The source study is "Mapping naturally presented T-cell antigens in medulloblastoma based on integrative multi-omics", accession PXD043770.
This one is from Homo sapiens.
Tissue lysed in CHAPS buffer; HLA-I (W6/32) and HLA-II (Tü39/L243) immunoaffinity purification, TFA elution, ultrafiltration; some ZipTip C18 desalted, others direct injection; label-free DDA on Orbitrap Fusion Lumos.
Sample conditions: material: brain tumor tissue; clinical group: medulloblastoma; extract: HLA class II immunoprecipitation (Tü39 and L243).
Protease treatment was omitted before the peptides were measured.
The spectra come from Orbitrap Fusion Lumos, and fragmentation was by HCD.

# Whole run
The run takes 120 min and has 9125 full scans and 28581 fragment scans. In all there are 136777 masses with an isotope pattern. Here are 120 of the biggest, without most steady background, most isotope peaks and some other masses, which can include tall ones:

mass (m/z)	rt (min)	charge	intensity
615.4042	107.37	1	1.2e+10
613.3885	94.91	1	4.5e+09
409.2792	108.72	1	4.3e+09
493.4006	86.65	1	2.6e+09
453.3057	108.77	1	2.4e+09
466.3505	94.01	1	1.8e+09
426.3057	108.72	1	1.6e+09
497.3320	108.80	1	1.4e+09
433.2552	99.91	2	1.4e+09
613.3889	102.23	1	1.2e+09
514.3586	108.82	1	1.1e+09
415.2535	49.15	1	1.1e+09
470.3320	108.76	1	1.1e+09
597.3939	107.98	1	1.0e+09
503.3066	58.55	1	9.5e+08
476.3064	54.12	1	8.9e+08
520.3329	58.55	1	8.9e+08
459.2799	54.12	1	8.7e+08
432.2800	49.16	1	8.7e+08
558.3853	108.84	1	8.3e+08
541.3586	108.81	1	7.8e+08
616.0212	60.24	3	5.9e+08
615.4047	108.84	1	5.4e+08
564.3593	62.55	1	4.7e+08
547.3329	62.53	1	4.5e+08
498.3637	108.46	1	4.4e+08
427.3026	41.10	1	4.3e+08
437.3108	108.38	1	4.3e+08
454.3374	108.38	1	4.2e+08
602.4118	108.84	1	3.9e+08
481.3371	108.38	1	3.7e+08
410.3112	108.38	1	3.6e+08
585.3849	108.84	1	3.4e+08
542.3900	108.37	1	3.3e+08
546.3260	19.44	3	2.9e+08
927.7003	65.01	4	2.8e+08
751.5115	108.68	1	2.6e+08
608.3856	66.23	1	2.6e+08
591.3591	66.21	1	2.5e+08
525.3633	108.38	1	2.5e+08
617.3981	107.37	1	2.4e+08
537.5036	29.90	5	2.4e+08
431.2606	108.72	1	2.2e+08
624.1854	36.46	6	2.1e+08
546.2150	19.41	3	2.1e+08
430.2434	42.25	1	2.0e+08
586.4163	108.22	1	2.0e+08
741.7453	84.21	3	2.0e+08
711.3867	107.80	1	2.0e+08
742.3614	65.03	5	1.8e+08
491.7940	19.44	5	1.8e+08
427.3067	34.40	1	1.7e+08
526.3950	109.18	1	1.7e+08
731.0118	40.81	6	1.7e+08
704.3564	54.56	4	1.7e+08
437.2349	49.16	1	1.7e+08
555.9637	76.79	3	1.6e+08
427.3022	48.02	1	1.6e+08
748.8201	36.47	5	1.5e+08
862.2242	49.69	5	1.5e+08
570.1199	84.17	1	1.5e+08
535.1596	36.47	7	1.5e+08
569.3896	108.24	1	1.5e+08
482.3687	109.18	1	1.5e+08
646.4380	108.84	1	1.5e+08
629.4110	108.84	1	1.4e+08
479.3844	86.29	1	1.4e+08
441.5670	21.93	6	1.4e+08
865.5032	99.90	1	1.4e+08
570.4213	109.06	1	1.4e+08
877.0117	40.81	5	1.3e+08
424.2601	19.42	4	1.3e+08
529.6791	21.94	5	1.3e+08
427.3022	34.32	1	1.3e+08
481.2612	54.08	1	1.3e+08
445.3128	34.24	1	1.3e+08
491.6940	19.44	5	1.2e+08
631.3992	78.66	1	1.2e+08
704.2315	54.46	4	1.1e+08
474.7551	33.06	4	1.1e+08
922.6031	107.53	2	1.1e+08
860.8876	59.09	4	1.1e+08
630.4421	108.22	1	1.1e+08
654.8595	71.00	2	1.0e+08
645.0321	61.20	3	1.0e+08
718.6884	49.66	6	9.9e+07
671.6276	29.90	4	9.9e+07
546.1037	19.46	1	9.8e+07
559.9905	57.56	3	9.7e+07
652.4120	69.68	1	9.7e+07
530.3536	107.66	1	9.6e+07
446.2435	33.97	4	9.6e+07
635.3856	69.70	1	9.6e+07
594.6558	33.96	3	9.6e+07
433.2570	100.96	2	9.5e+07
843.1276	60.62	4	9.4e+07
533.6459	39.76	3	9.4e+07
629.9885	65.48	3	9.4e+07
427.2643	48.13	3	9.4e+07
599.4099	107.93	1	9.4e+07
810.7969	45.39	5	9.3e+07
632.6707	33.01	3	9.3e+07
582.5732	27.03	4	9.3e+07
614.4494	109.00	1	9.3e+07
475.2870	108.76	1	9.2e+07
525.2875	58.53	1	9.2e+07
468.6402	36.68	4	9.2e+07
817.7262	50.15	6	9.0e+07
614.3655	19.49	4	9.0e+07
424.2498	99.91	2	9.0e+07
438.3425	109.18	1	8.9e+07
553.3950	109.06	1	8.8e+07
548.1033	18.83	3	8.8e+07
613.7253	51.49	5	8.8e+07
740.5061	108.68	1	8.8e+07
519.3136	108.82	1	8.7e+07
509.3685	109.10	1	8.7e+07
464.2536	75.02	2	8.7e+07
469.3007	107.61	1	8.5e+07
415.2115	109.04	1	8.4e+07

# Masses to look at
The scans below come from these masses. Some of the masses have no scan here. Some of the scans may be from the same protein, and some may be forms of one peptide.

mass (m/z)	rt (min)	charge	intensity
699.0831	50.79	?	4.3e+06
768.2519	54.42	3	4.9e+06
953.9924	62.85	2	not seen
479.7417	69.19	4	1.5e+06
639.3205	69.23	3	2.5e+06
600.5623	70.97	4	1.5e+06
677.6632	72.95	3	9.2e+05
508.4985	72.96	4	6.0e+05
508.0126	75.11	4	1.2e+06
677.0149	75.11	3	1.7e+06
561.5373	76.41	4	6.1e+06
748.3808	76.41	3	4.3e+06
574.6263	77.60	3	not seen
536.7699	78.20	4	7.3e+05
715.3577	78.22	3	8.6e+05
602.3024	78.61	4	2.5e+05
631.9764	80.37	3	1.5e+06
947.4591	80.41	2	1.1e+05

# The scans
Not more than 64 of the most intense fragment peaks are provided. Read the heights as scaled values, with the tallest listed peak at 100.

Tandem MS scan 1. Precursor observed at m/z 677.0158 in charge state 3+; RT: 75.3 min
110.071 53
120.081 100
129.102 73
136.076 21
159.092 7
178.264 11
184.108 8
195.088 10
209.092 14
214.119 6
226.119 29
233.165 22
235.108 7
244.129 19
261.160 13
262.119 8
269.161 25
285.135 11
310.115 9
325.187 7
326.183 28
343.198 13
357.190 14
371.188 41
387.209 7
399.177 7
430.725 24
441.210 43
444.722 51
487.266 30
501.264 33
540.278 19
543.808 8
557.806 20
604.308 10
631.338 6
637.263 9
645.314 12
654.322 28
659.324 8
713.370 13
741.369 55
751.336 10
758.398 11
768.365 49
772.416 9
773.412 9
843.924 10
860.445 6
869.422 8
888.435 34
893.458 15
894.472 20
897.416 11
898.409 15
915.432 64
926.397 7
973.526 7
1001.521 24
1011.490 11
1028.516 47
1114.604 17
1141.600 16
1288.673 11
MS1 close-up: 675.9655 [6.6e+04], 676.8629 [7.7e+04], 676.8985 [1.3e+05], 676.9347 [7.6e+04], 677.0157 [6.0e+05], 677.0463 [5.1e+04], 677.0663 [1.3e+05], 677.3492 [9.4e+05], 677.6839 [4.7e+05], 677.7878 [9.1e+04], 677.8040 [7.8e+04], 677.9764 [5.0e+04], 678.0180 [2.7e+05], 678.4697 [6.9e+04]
Fragment annotation: 269.16 is y2 +HL | 326.18 is y3 +G | 441.21 is y4 +D | 540.28 is y5 +V | 654.32 is y6 +N | 768.37 is y7 +N | 915.43 is y8 +F | 1028.52 is y9 +L | 1141.60 is y10 +I | 1288.67 is y11 +F | 713.37 is y12^2+ +H | 843.92 is y14^2+ +NF | 893.46 is y15^2+ +V | 244.13 is b2 +DK | 343.20 is b3 +V | 604.31 is b5 +NF | 741.37 is b6 +H | 371.19 is b6^2+ | 888.44 is b7 +F | 444.72 is b7^2+ | 1001.52 is b8 +I | 501.26 is b8^2+ | 1114.60 is b9 +L | 557.81 is b9^2+ | 631.34 is b10^2+ +F | 751.34 is y7-NH3 | 897.42 is y8-H2O | 898.41 is y8-NH3 | 1011.49 is y9-NH3 | 226.12 is b2-H2O | 325.19 is b3-H2O | 860.45 is a7 | 973.53 is a8 | 195.09 is GH internal | 214.12 is VN internal | 233.17 is FI-CO internal | 261.16 is FI internal | 262.12 is NF internal | 285.14 is FH internal | 310.12 is DGH internal | 399.18 is NFH internal | 110.07 is imm. H | 120.08 is imm. F
What it could be:
* DKVNFHFILFNNVDGHL	secure
From: Ubiquitin carboxyl-terminal hydrolase isozyme L1 (UCHL1, P09936)

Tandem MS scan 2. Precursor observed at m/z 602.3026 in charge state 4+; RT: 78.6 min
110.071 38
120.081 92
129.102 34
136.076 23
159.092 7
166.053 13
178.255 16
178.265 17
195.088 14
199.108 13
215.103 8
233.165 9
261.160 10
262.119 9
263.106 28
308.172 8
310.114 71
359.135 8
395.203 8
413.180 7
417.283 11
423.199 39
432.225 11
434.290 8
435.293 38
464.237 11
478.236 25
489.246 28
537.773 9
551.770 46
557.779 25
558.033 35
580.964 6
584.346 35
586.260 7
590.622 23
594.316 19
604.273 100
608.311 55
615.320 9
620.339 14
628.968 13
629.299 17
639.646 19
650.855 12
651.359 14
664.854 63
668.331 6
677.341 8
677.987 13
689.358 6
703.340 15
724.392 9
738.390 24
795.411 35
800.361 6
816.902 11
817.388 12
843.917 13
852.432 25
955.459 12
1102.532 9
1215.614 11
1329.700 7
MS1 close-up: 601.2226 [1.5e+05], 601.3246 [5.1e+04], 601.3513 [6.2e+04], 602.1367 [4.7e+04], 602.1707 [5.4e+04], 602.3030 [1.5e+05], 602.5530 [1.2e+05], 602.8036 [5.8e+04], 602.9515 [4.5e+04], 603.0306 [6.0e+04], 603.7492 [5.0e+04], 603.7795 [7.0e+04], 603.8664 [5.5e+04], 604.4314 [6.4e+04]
Fragment annotation: 432.23 is y3 +HLY | 489.25 is y4 +G | 604.27 is y5 +D | 703.34 is y6 +V | 817.39 is y7 +N | 215.10 is b2 +VD | 955.46 is b8 | 478.24 is b8^2+ | 1102.53 is b9 +F | 551.77 is b9^2+ | 1215.61 is b10 +I | 608.31 is b10^2+ | 664.85 is b11^2+ +L | 738.39 is b12^2+ +F | 795.41 is b13^2+ +N | 852.43 is b14^2+ +N | 586.26 is y5-H2O | 800.36 is y7-NH3 | 843.92 is b14-NH3^2+ | 195.09 is GH internal | 233.17 is FI-CO internal | 261.16 is FI internal | 262.12 is NF internal | 308.17 is GHL internal | 310.11 is DGH internal | 423.20 is DGHL internal | 110.07 is imm. H | 120.08 is imm. F | 136.08 is imm. Y
What it could be:
* VDDKVNFHFILFNNVDGHLY	secure
From: Ubiquitin carboxyl-terminal hydrolase isozyme L1 (UCHL1, P09936)

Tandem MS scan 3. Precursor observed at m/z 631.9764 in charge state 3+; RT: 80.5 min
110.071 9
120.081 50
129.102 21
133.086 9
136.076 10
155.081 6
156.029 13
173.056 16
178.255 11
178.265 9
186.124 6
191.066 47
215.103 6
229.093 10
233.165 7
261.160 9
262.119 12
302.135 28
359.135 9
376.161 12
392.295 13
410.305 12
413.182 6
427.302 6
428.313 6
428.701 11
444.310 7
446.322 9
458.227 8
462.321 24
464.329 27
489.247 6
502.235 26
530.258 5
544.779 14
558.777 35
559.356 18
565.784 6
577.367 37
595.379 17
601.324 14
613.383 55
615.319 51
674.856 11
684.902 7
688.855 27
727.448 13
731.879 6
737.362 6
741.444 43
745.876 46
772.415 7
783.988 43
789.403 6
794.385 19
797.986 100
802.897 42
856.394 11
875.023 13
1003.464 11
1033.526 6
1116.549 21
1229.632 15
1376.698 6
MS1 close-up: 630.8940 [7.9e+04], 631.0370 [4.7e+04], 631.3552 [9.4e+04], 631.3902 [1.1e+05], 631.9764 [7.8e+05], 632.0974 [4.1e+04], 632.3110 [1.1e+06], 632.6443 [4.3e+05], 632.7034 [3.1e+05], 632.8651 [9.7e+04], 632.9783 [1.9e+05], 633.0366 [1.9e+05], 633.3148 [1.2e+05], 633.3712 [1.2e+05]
Fragment annotation: 191.07 is y2 +DG | 458.23 is b4 | 856.39 is b7 +NFH | 428.70 is b7^2+ | 1003.46 is b8 +F | 502.24 is b8^2+ | 1116.55 is b9 +I | 558.78 is b9^2+ | 1229.63 is b10 +L | 615.32 is b10^2+ | 1376.70 is b11 +F | 688.86 is b11^2+ | 745.88 is b12^2+ +N | 802.90 is b13^2+ +N | 173.06 is y2-H2O | 737.36 is b12-NH3^2+ | 794.39 is b13-NH3^2+ | 376.16 is FNN internal | 489.25 is LFNN internal | 110.07 is imm. H | 120.08 is imm. F
What it could be:
* DDKVNFHFILFNNVDG	secure
From: Ubiquitin carboxyl-terminal hydrolase isozyme L1 (UCHL1, P09936)

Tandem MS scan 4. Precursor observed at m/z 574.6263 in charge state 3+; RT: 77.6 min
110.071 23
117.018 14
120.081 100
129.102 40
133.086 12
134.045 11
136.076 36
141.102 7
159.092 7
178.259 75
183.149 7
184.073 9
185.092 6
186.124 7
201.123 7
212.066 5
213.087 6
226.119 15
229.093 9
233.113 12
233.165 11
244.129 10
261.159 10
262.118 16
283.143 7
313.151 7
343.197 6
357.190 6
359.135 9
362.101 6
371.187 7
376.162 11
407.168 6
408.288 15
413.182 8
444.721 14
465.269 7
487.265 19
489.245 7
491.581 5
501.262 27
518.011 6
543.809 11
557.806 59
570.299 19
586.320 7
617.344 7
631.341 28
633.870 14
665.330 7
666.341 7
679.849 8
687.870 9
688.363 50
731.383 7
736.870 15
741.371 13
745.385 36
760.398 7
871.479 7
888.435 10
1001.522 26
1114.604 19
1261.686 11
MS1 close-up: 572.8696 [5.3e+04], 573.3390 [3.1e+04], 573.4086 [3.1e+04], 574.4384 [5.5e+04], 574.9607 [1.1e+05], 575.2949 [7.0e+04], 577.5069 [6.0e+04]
Compared with scan 1, this peptide measures about 307.17 Da lighter. The peaks in common include that scan's b6^2+, b7, b7^2+, b8, b8^2+, b9, b9^2+ and b10^2+. Shifted by that mass: that scan's y4 to 134.05 (y1 here), y5 to 233.11 (y2 here).
Fragment annotation: 134.05 is y1 +D | 233.11 is y2 +V | 244.13 is b2 +DK | 343.20 is b3 +V | 741.37 is b6 +NFH | 371.19 is b6^2+ | 888.44 is b7 +F | 444.72 is b7^2+ | 1001.52 is b8 +I | 501.26 is b8^2+ | 1114.60 is b9 +L | 557.81 is b9^2+ | 631.34 is b10^2+ +F | 688.36 is b11^2+ +N | 745.39 is b12^2+ +N | 226.12 is b2-H2O | 679.85 is b11-NH3^2+ | 736.87 is b12-NH3^2+ | 229.09 is NN internal | 233.17 is FI-CO internal | 261.16 is FI internal | 262.12 is NF internal | 376.16 is FNN internal | 489.25 is LFNN internal | 110.07 is imm. H | 120.08 is imm. F
What it could be:
* DKVNFHFILFNNVD	secure
From: Ubiquitin carboxyl-terminal hydrolase isozyme L1 (UCHL1, P09936)

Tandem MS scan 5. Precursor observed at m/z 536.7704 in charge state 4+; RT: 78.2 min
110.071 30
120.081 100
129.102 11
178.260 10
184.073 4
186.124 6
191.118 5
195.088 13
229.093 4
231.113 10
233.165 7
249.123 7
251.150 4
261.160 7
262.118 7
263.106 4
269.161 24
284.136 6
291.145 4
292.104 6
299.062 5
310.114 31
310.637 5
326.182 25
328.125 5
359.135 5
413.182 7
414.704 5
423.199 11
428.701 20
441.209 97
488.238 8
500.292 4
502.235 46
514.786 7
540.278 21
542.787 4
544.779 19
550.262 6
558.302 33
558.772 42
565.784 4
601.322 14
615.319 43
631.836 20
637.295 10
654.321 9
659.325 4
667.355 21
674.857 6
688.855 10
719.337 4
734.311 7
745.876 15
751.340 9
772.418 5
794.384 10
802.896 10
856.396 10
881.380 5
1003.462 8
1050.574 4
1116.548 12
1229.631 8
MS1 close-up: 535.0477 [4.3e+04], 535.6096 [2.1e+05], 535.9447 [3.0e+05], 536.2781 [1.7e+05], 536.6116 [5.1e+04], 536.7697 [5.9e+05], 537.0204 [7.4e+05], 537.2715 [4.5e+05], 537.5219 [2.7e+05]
Against scan 1, the neutral mass is about 115.03 Da heavier. The peaks in common include that scan's y2, y3, y4, y5 and y6. Moved by the same mass, divided by the ion's charge: scan 1's b5 to 719.34 (b6 here), b6 to 856.40 (b7 here), b6^2+ to 428.70 (b7^2+ here), b7 to 1003.46 (b8 here), b7^2+ to 502.24 (b8^2+ here).
Fragment annotation: 269.16 is y2 +HL | 326.18 is y3 +G | 441.21 is y4 +D | 540.28 is y5 +V | 654.32 is y6 +N | 719.34 is b6 | 856.40 is b7 +H | 428.70 is b7^2+ | 1003.46 is b8 +F | 502.24 is b8^2+ | 1116.55 is b9 +I | 558.77 is b9^2+ | 1229.63 is b10 +L | 615.32 is b10^2+ | 688.86 is b11^2+ +F | 745.88 is b12^2+ +N | 802.90 is b13^2+ +N | 251.15 is y2-H2O | 423.20 is y4-H2O | 637.30 is y6-NH3 | 751.34 is y7-NH3 | 550.26 is b9-NH3^2+ | 794.38 is b13-NH3^2+ | 195.09 is GH internal | 229.09 is NN internal | 233.17 is FI-CO internal | 261.16 is FI internal | 262.12 is NF internal | 310.11 is DGH internal | 110.07 is imm. H | 120.08 is imm. F
What it could be:
* DDKVNFHFILFNNVDGHL	secure
From: Ubiquitin carboxyl-terminal hydrolase isozyme L1 (UCHL1, P09936)

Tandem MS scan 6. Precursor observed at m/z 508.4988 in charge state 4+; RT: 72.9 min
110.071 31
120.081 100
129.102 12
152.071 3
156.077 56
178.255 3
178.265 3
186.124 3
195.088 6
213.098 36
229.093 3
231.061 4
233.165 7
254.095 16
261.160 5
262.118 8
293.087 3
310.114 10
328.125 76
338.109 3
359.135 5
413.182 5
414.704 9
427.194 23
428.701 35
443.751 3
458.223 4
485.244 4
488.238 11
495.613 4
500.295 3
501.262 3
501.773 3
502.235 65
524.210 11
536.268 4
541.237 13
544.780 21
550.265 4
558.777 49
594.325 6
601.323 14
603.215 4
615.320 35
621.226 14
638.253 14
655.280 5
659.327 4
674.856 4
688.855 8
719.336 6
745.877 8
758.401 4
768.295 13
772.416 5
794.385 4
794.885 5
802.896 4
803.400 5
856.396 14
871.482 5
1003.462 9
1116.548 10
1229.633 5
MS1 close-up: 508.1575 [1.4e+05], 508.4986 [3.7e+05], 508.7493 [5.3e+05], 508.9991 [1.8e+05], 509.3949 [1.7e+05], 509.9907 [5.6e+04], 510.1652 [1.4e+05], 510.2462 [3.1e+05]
Against scan 5, the neutral mass is about 113.09 Da lighter. Shared peaks include that scan's b8^2+, b9, b9^2+, b10, b10^2+, b11^2+, b12^2+ and b13^2+. Shifted by that mass: scan 5's y2 to 156.08 (y1 here), y3 to 213.10 (y2 here), y4 to 328.13 (y3 here), y5 to 427.19 (y4 here), y6 to 541.24 (y5 here).
Fragment annotation: 156.08 is y1 +H | 213.10 is y2 +G | 328.13 is y3 +D | 427.19 is y4 +V | 541.24 is y5 +N | 655.28 is y6 +N | 231.06 is b2 +DD | 458.22 is b4 +KV | 719.34 is b6 +NF | 856.40 is b7 +H | 428.70 is b7^2+ | 1003.46 is b8 +F | 502.24 is b8^2+ | 1116.55 is b9 +I | 558.78 is b9^2+ | 1229.63 is b10 +L | 615.32 is b10^2+ | 688.86 is b11^2+ +F | 745.88 is b12^2+ +N | 802.90 is b13^2+ +N | 195.09 is y2-H2O | 310.11 is y3-H2O | 524.21 is y5-NH3 | 262.12 is y5-H2O^2+ | 638.25 is y6-NH3 | 550.27 is b9-NH3^2+ | 794.39 is b13-NH3^2+ | 229.09 is NN internal | 233.17 is FI-CO internal | 261.16 is FI internal | 110.07 is imm. H | 120.08 is imm. F | 794.89 is b13-NH3^2+ isotope | 803.40 is b13^2+ isotope
What it could be:
* DDKVNFHFILFNNVDGH	secure
From: Ubiquitin carboxyl-terminal hydrolase isozyme L1 (UCHL1, P09936)

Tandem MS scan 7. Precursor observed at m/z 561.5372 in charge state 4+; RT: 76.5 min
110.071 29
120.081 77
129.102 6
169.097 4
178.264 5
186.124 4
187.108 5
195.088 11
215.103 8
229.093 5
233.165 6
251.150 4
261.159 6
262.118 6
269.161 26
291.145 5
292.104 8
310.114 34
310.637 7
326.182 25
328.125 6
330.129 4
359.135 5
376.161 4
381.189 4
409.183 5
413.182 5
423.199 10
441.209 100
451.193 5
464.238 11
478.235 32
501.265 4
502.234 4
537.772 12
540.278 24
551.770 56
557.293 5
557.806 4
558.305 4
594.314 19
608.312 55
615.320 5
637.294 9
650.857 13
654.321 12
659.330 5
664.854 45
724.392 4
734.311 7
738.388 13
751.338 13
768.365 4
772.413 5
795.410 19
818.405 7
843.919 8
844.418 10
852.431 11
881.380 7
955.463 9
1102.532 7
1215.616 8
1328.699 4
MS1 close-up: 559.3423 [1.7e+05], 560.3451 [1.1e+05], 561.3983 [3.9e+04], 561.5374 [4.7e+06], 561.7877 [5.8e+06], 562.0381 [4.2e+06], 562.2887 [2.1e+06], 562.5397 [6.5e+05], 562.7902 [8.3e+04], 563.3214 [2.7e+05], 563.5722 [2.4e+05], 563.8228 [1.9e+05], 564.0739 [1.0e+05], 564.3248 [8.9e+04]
Against scan 5, this peptide measures about 99.07 Da heavier. Recurring here: that scan's y2, y3, y4, y5 and y6. Moved by the same mass, divided by the ion's charge: that scan's b6 to 818.41 (b7 here), b7 to 955.46 (b8 here), b7^2+ to 478.24 (b8^2+ here), b8 to 1102.53 (b9 here), b8^2+ to 551.77 (b9^2+ here).
Fragment annotation: 269.16 is y2 +HL | 326.18 is y3 +G | 441.21 is y4 +D | 540.28 is y5 +V | 654.32 is y6 +N | 768.37 is y7 +N | 843.92 is y14^2+ | 215.10 is b2 +VD | 330.13 is b3 +D | 557.29 is b5 +KV | 818.41 is b7 +NF | 955.46 is b8 +H | 478.24 is b8^2+ | 1102.53 is b9 +F | 551.77 is b9^2+ | 1215.62 is b10 +I | 608.31 is b10^2+ | 1328.70 is b11 +L | 664.85 is b11^2+ | 738.39 is b12^2+ +F | 795.41 is b13^2+ +N | 852.43 is b14^2+ +N | 251.15 is y2-H2O | 423.20 is y4-H2O | 637.29 is y6-NH3 | 751.34 is y7-NH3 | 187.11 is a2 | 195.09 is GH internal | 229.09 is NN internal | 233.17 is FI-CO internal | 261.16 is FI internal | 262.12 is NF internal | 310.11 is DGH internal | 376.16 is FNN internal | 409.18 is VDGH internal | 110.07 is imm. H | 120.08 is imm. F | 844.42 is y14^2+ isotope
What it could be:
* VDDKVNFHFILFNNVDGHL	secure
From: Ubiquitin carboxyl-terminal hydrolase isozyme L1 (UCHL1, P09936)

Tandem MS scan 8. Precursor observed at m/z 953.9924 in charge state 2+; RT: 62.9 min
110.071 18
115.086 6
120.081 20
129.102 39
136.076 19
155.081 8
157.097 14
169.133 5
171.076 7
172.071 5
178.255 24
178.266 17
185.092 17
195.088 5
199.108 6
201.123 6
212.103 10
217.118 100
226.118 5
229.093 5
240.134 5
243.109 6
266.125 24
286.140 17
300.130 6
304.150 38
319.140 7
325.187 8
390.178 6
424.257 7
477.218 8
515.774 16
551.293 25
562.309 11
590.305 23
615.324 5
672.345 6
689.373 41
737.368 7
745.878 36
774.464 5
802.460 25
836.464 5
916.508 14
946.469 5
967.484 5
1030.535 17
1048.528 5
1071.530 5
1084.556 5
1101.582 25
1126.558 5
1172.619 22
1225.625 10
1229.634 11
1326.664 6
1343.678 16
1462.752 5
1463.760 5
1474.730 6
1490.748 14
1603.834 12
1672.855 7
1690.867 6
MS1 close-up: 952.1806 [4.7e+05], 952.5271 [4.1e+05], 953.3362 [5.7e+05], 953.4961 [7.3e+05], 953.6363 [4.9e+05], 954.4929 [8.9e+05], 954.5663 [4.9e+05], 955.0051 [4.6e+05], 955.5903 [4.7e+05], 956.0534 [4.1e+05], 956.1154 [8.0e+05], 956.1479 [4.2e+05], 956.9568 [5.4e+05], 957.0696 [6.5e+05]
Fragment annotation: 217.12 is y2 +PT | 304.15 is y3 +S | 266.13 is b3 +AGH | 477.22 is b5 +PN | 590.31 is b6 +I | 689.37 is b7 +V | 802.46 is b8 +I | 916.51 is b9 +N | 1030.54 is b10 +N | 515.77 is b10^2+ | 1101.58 is b11 +A | 551.29 is b11^2+ | 1172.62 is b12 +A | 1229.63 is b13 +G | 615.32 is b13^2+ | 1343.68 is b14 +N | 672.35 is b14^2+ | 1490.75 is b15 +F | 745.88 is b15^2+ | 1603.83 is b16 +I | 1690.87 is b17 +S | 199.11 is y2-H2O | 286.14 is y3-H2O | 1084.56 is b11-NH3 | 1326.66 is b14-NH3 | 737.37 is b15-NH3^2+ | 1672.86 is b17-H2O | 562.31 is a6 | 774.46 is a8 | 1462.75 is a15 | 157.10 is SP-CO internal | 172.07 is GN internal | 185.09 is SP internal | 195.09 is GH internal | 201.12 is IS internal | 212.10 is PN internal | 229.09 is NN internal | 243.11 is AGN internal | 300.13 is NNA internal | 319.14 is GNF internal | 325.19 is PNI internal | 390.18 is AGNF internal | 424.26 is PNIV internal | 110.07 is imm. H | 120.08 is imm. F | 1463.76 is a15 isotope
What it could be:
* AGHPNIVINNAAGNFISPT	secure
From: 2,4-dienoyl-CoA reductase [(3E)-enoyl-CoA-producing], mitochondrial (DECR1, Q16698)

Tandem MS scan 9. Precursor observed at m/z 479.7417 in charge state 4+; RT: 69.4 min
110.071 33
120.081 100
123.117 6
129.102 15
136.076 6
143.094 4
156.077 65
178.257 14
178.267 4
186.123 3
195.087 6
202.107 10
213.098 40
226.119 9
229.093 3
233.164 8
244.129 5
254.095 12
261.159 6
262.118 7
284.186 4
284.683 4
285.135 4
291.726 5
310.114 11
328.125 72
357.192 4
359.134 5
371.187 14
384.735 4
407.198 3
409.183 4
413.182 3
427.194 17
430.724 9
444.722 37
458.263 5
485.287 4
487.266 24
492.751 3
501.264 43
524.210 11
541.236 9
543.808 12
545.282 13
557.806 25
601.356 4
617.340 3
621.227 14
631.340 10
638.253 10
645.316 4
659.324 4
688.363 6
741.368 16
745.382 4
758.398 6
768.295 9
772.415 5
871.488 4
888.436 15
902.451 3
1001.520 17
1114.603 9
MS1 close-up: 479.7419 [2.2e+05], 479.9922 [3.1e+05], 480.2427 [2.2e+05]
Against scan 1, this peptide measures about 113.09 Da lighter. Recurring here: that scan's b6^2+, b7, b7^2+, b8, b8^2+, b9, b9^2+ and b10^2+. Shifted by that mass: scan 1's y2 to 156.08 (y1 here), y3 to 213.10 (y2 here), y4 to 328.13 (y3 here), y5 to 427.19 (y4 here), y6 to 541.24 (y5 here).
Fragment annotation: 156.08 is y1 +H | 213.10 is y2 +G | 328.13 is y3 +D | 427.19 is y4 +V | 541.24 is y5 +N | 244.13 is b2 +DK | 741.37 is b6 | 371.19 is b6^2+ | 888.44 is b7 +F | 444.72 is b7^2+ | 1001.52 is b8 +I | 501.26 is b8^2+ | 1114.60 is b9 +L | 557.81 is b9^2+ | 631.34 is b10^2+ +F | 688.36 is b11^2+ +N | 745.38 is b12^2+ +N | 195.09 is y2-H2O | 310.11 is y3-H2O | 409.18 is y4-H2O | 524.21 is y5-NH3 | 262.12 is y5-H2O^2+ | 638.25 is y6-NH3 | 226.12 is b2-H2O | 492.75 is b8-NH3^2+ | 229.09 is NN internal | 233.16 is FI-CO internal | 261.16 is FI internal | 285.14 is FH internal | 110.07 is imm. H | 120.08 is imm. F
What it could be:
* DKVNFHFILFNNVDGH	probable
From: Ubiquitin carboxyl-terminal hydrolase isozyme L1 (UCHL1, P09936)

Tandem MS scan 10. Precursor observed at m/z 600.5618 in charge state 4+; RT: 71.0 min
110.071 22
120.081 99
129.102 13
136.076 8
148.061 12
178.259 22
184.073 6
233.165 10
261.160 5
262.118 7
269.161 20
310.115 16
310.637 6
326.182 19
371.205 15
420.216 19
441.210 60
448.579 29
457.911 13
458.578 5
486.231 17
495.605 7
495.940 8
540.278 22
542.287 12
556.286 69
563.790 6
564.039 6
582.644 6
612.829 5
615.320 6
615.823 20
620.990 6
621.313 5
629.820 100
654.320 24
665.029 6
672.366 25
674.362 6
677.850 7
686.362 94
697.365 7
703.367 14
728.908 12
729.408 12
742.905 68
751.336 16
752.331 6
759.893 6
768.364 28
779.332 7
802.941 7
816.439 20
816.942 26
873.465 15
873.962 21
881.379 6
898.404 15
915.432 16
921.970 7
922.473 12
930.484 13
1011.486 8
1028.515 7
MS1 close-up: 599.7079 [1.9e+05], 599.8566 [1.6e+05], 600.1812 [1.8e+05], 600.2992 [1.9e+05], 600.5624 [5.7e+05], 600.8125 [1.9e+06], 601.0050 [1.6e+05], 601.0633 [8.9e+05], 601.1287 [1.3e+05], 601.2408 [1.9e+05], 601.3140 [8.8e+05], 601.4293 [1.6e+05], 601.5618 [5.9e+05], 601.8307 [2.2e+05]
Relative to scan 7, this peptide measures about 156.10 Da heavier. Shared peaks include scan 7's y2, y3, y4, y5, y6 and y7. Moved by the same mass, divided by the ion's charge: scan 7's b2 to 371.21 (b3 here), b3 to 486.23 (b4 here), b8^2+ to 556.29 (b9^2+ here), b9^2+ to 629.82 (b10^2+ here), b10^2+ to 686.36 (b11^2+ here).
Fragment annotation: 269.16 is y2 +HL | 326.18 is y3 +G | 441.21 is y4 +D | 540.28 is y5 +V | 654.32 is y6 +N | 768.36 is y7 +N | 915.43 is y8 +F | 1028.52 is y9 +L | 371.21 is b3 +RVD | 486.23 is b4 +D | 556.29 is b9^2+ | 629.82 is b10^2+ +F | 420.22 is b10^3+ | 686.36 is b11^2+ +I | 457.91 is b11^3+ | 742.91 is b12^2+ +L | 495.61 is b12^3+ | 816.44 is b13^2+ +F | 873.47 is b14^2+ +N | 582.64 is b14^3+ | 930.48 is b15^2+ +N | 751.34 is y7-NH3 | 898.40 is y8-NH3 | 1011.49 is y9-NH3 | 120.08 is b2-NH3^2+ | 621.31 is b10-NH3^2+ | 677.85 is b11-NH3^2+ | 921.97 is b15-NH3^2+ | 233.17 is FI-CO internal | 261.16 is FI internal | 262.12 is NF internal | 310.12 is DGH internal | 110.07 is imm. H | 495.94 is b12^3+ isotope | 816.94 is b13^2+ isotope | 873.96 is b14^2+ isotope | 922.47 is b15-NH3^2+ isotope
What it could be:
* RVDDKVNFHFILFNNVDGHL	secure
From: Ubiquitin carboxyl-terminal hydrolase isozyme L1 (UCHL1, P09936)

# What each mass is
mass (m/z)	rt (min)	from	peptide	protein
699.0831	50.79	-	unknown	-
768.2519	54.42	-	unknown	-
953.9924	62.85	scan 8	AGHPNIVINNAAGNFISPT	DECR1
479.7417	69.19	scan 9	DKVNFHFILFNNVDGH	UCHL1
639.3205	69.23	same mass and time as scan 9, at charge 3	DKVNFHFILFNNVDGH	UCHL1
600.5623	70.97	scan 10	RVDDKVNFHFILFNNVDGHL	UCHL1
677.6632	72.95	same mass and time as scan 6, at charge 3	DDKVNFHFILFNNVDGH	UCHL1
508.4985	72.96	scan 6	DDKVNFHFILFNNVDGH	UCHL1
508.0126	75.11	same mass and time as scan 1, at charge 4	DKVNFHFILFNNVDGHL	UCHL1
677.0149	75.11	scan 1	DKVNFHFILFNNVDGHL	UCHL1
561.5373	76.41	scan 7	VDDKVNFHFILFNNVDGHL	UCHL1
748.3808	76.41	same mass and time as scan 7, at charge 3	VDDKVNFHFILFNNVDGHL	UCHL1
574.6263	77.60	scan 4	DKVNFHFILFNNVD	UCHL1
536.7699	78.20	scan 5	DDKVNFHFILFNNVDGHL	UCHL1
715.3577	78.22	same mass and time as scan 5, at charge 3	DDKVNFHFILFNNVDGHL	UCHL1
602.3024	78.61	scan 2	VDDKVNFHFILFNNVDGHLY	UCHL1
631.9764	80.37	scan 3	DDKVNFHFILFNNVDG	UCHL1
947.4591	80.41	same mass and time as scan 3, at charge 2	DDKVNFHFILFNNVDG	UCHL1

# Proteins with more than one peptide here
- Scans 1, 2, 3, 4, 5, 6, 7, 9 and 10: 9 peptides of Ubiquitin carboxyl-terminal hydrolase isozyme L1 (UCHL1, P09936). These scans cover residues 153-173 of its 223 residues.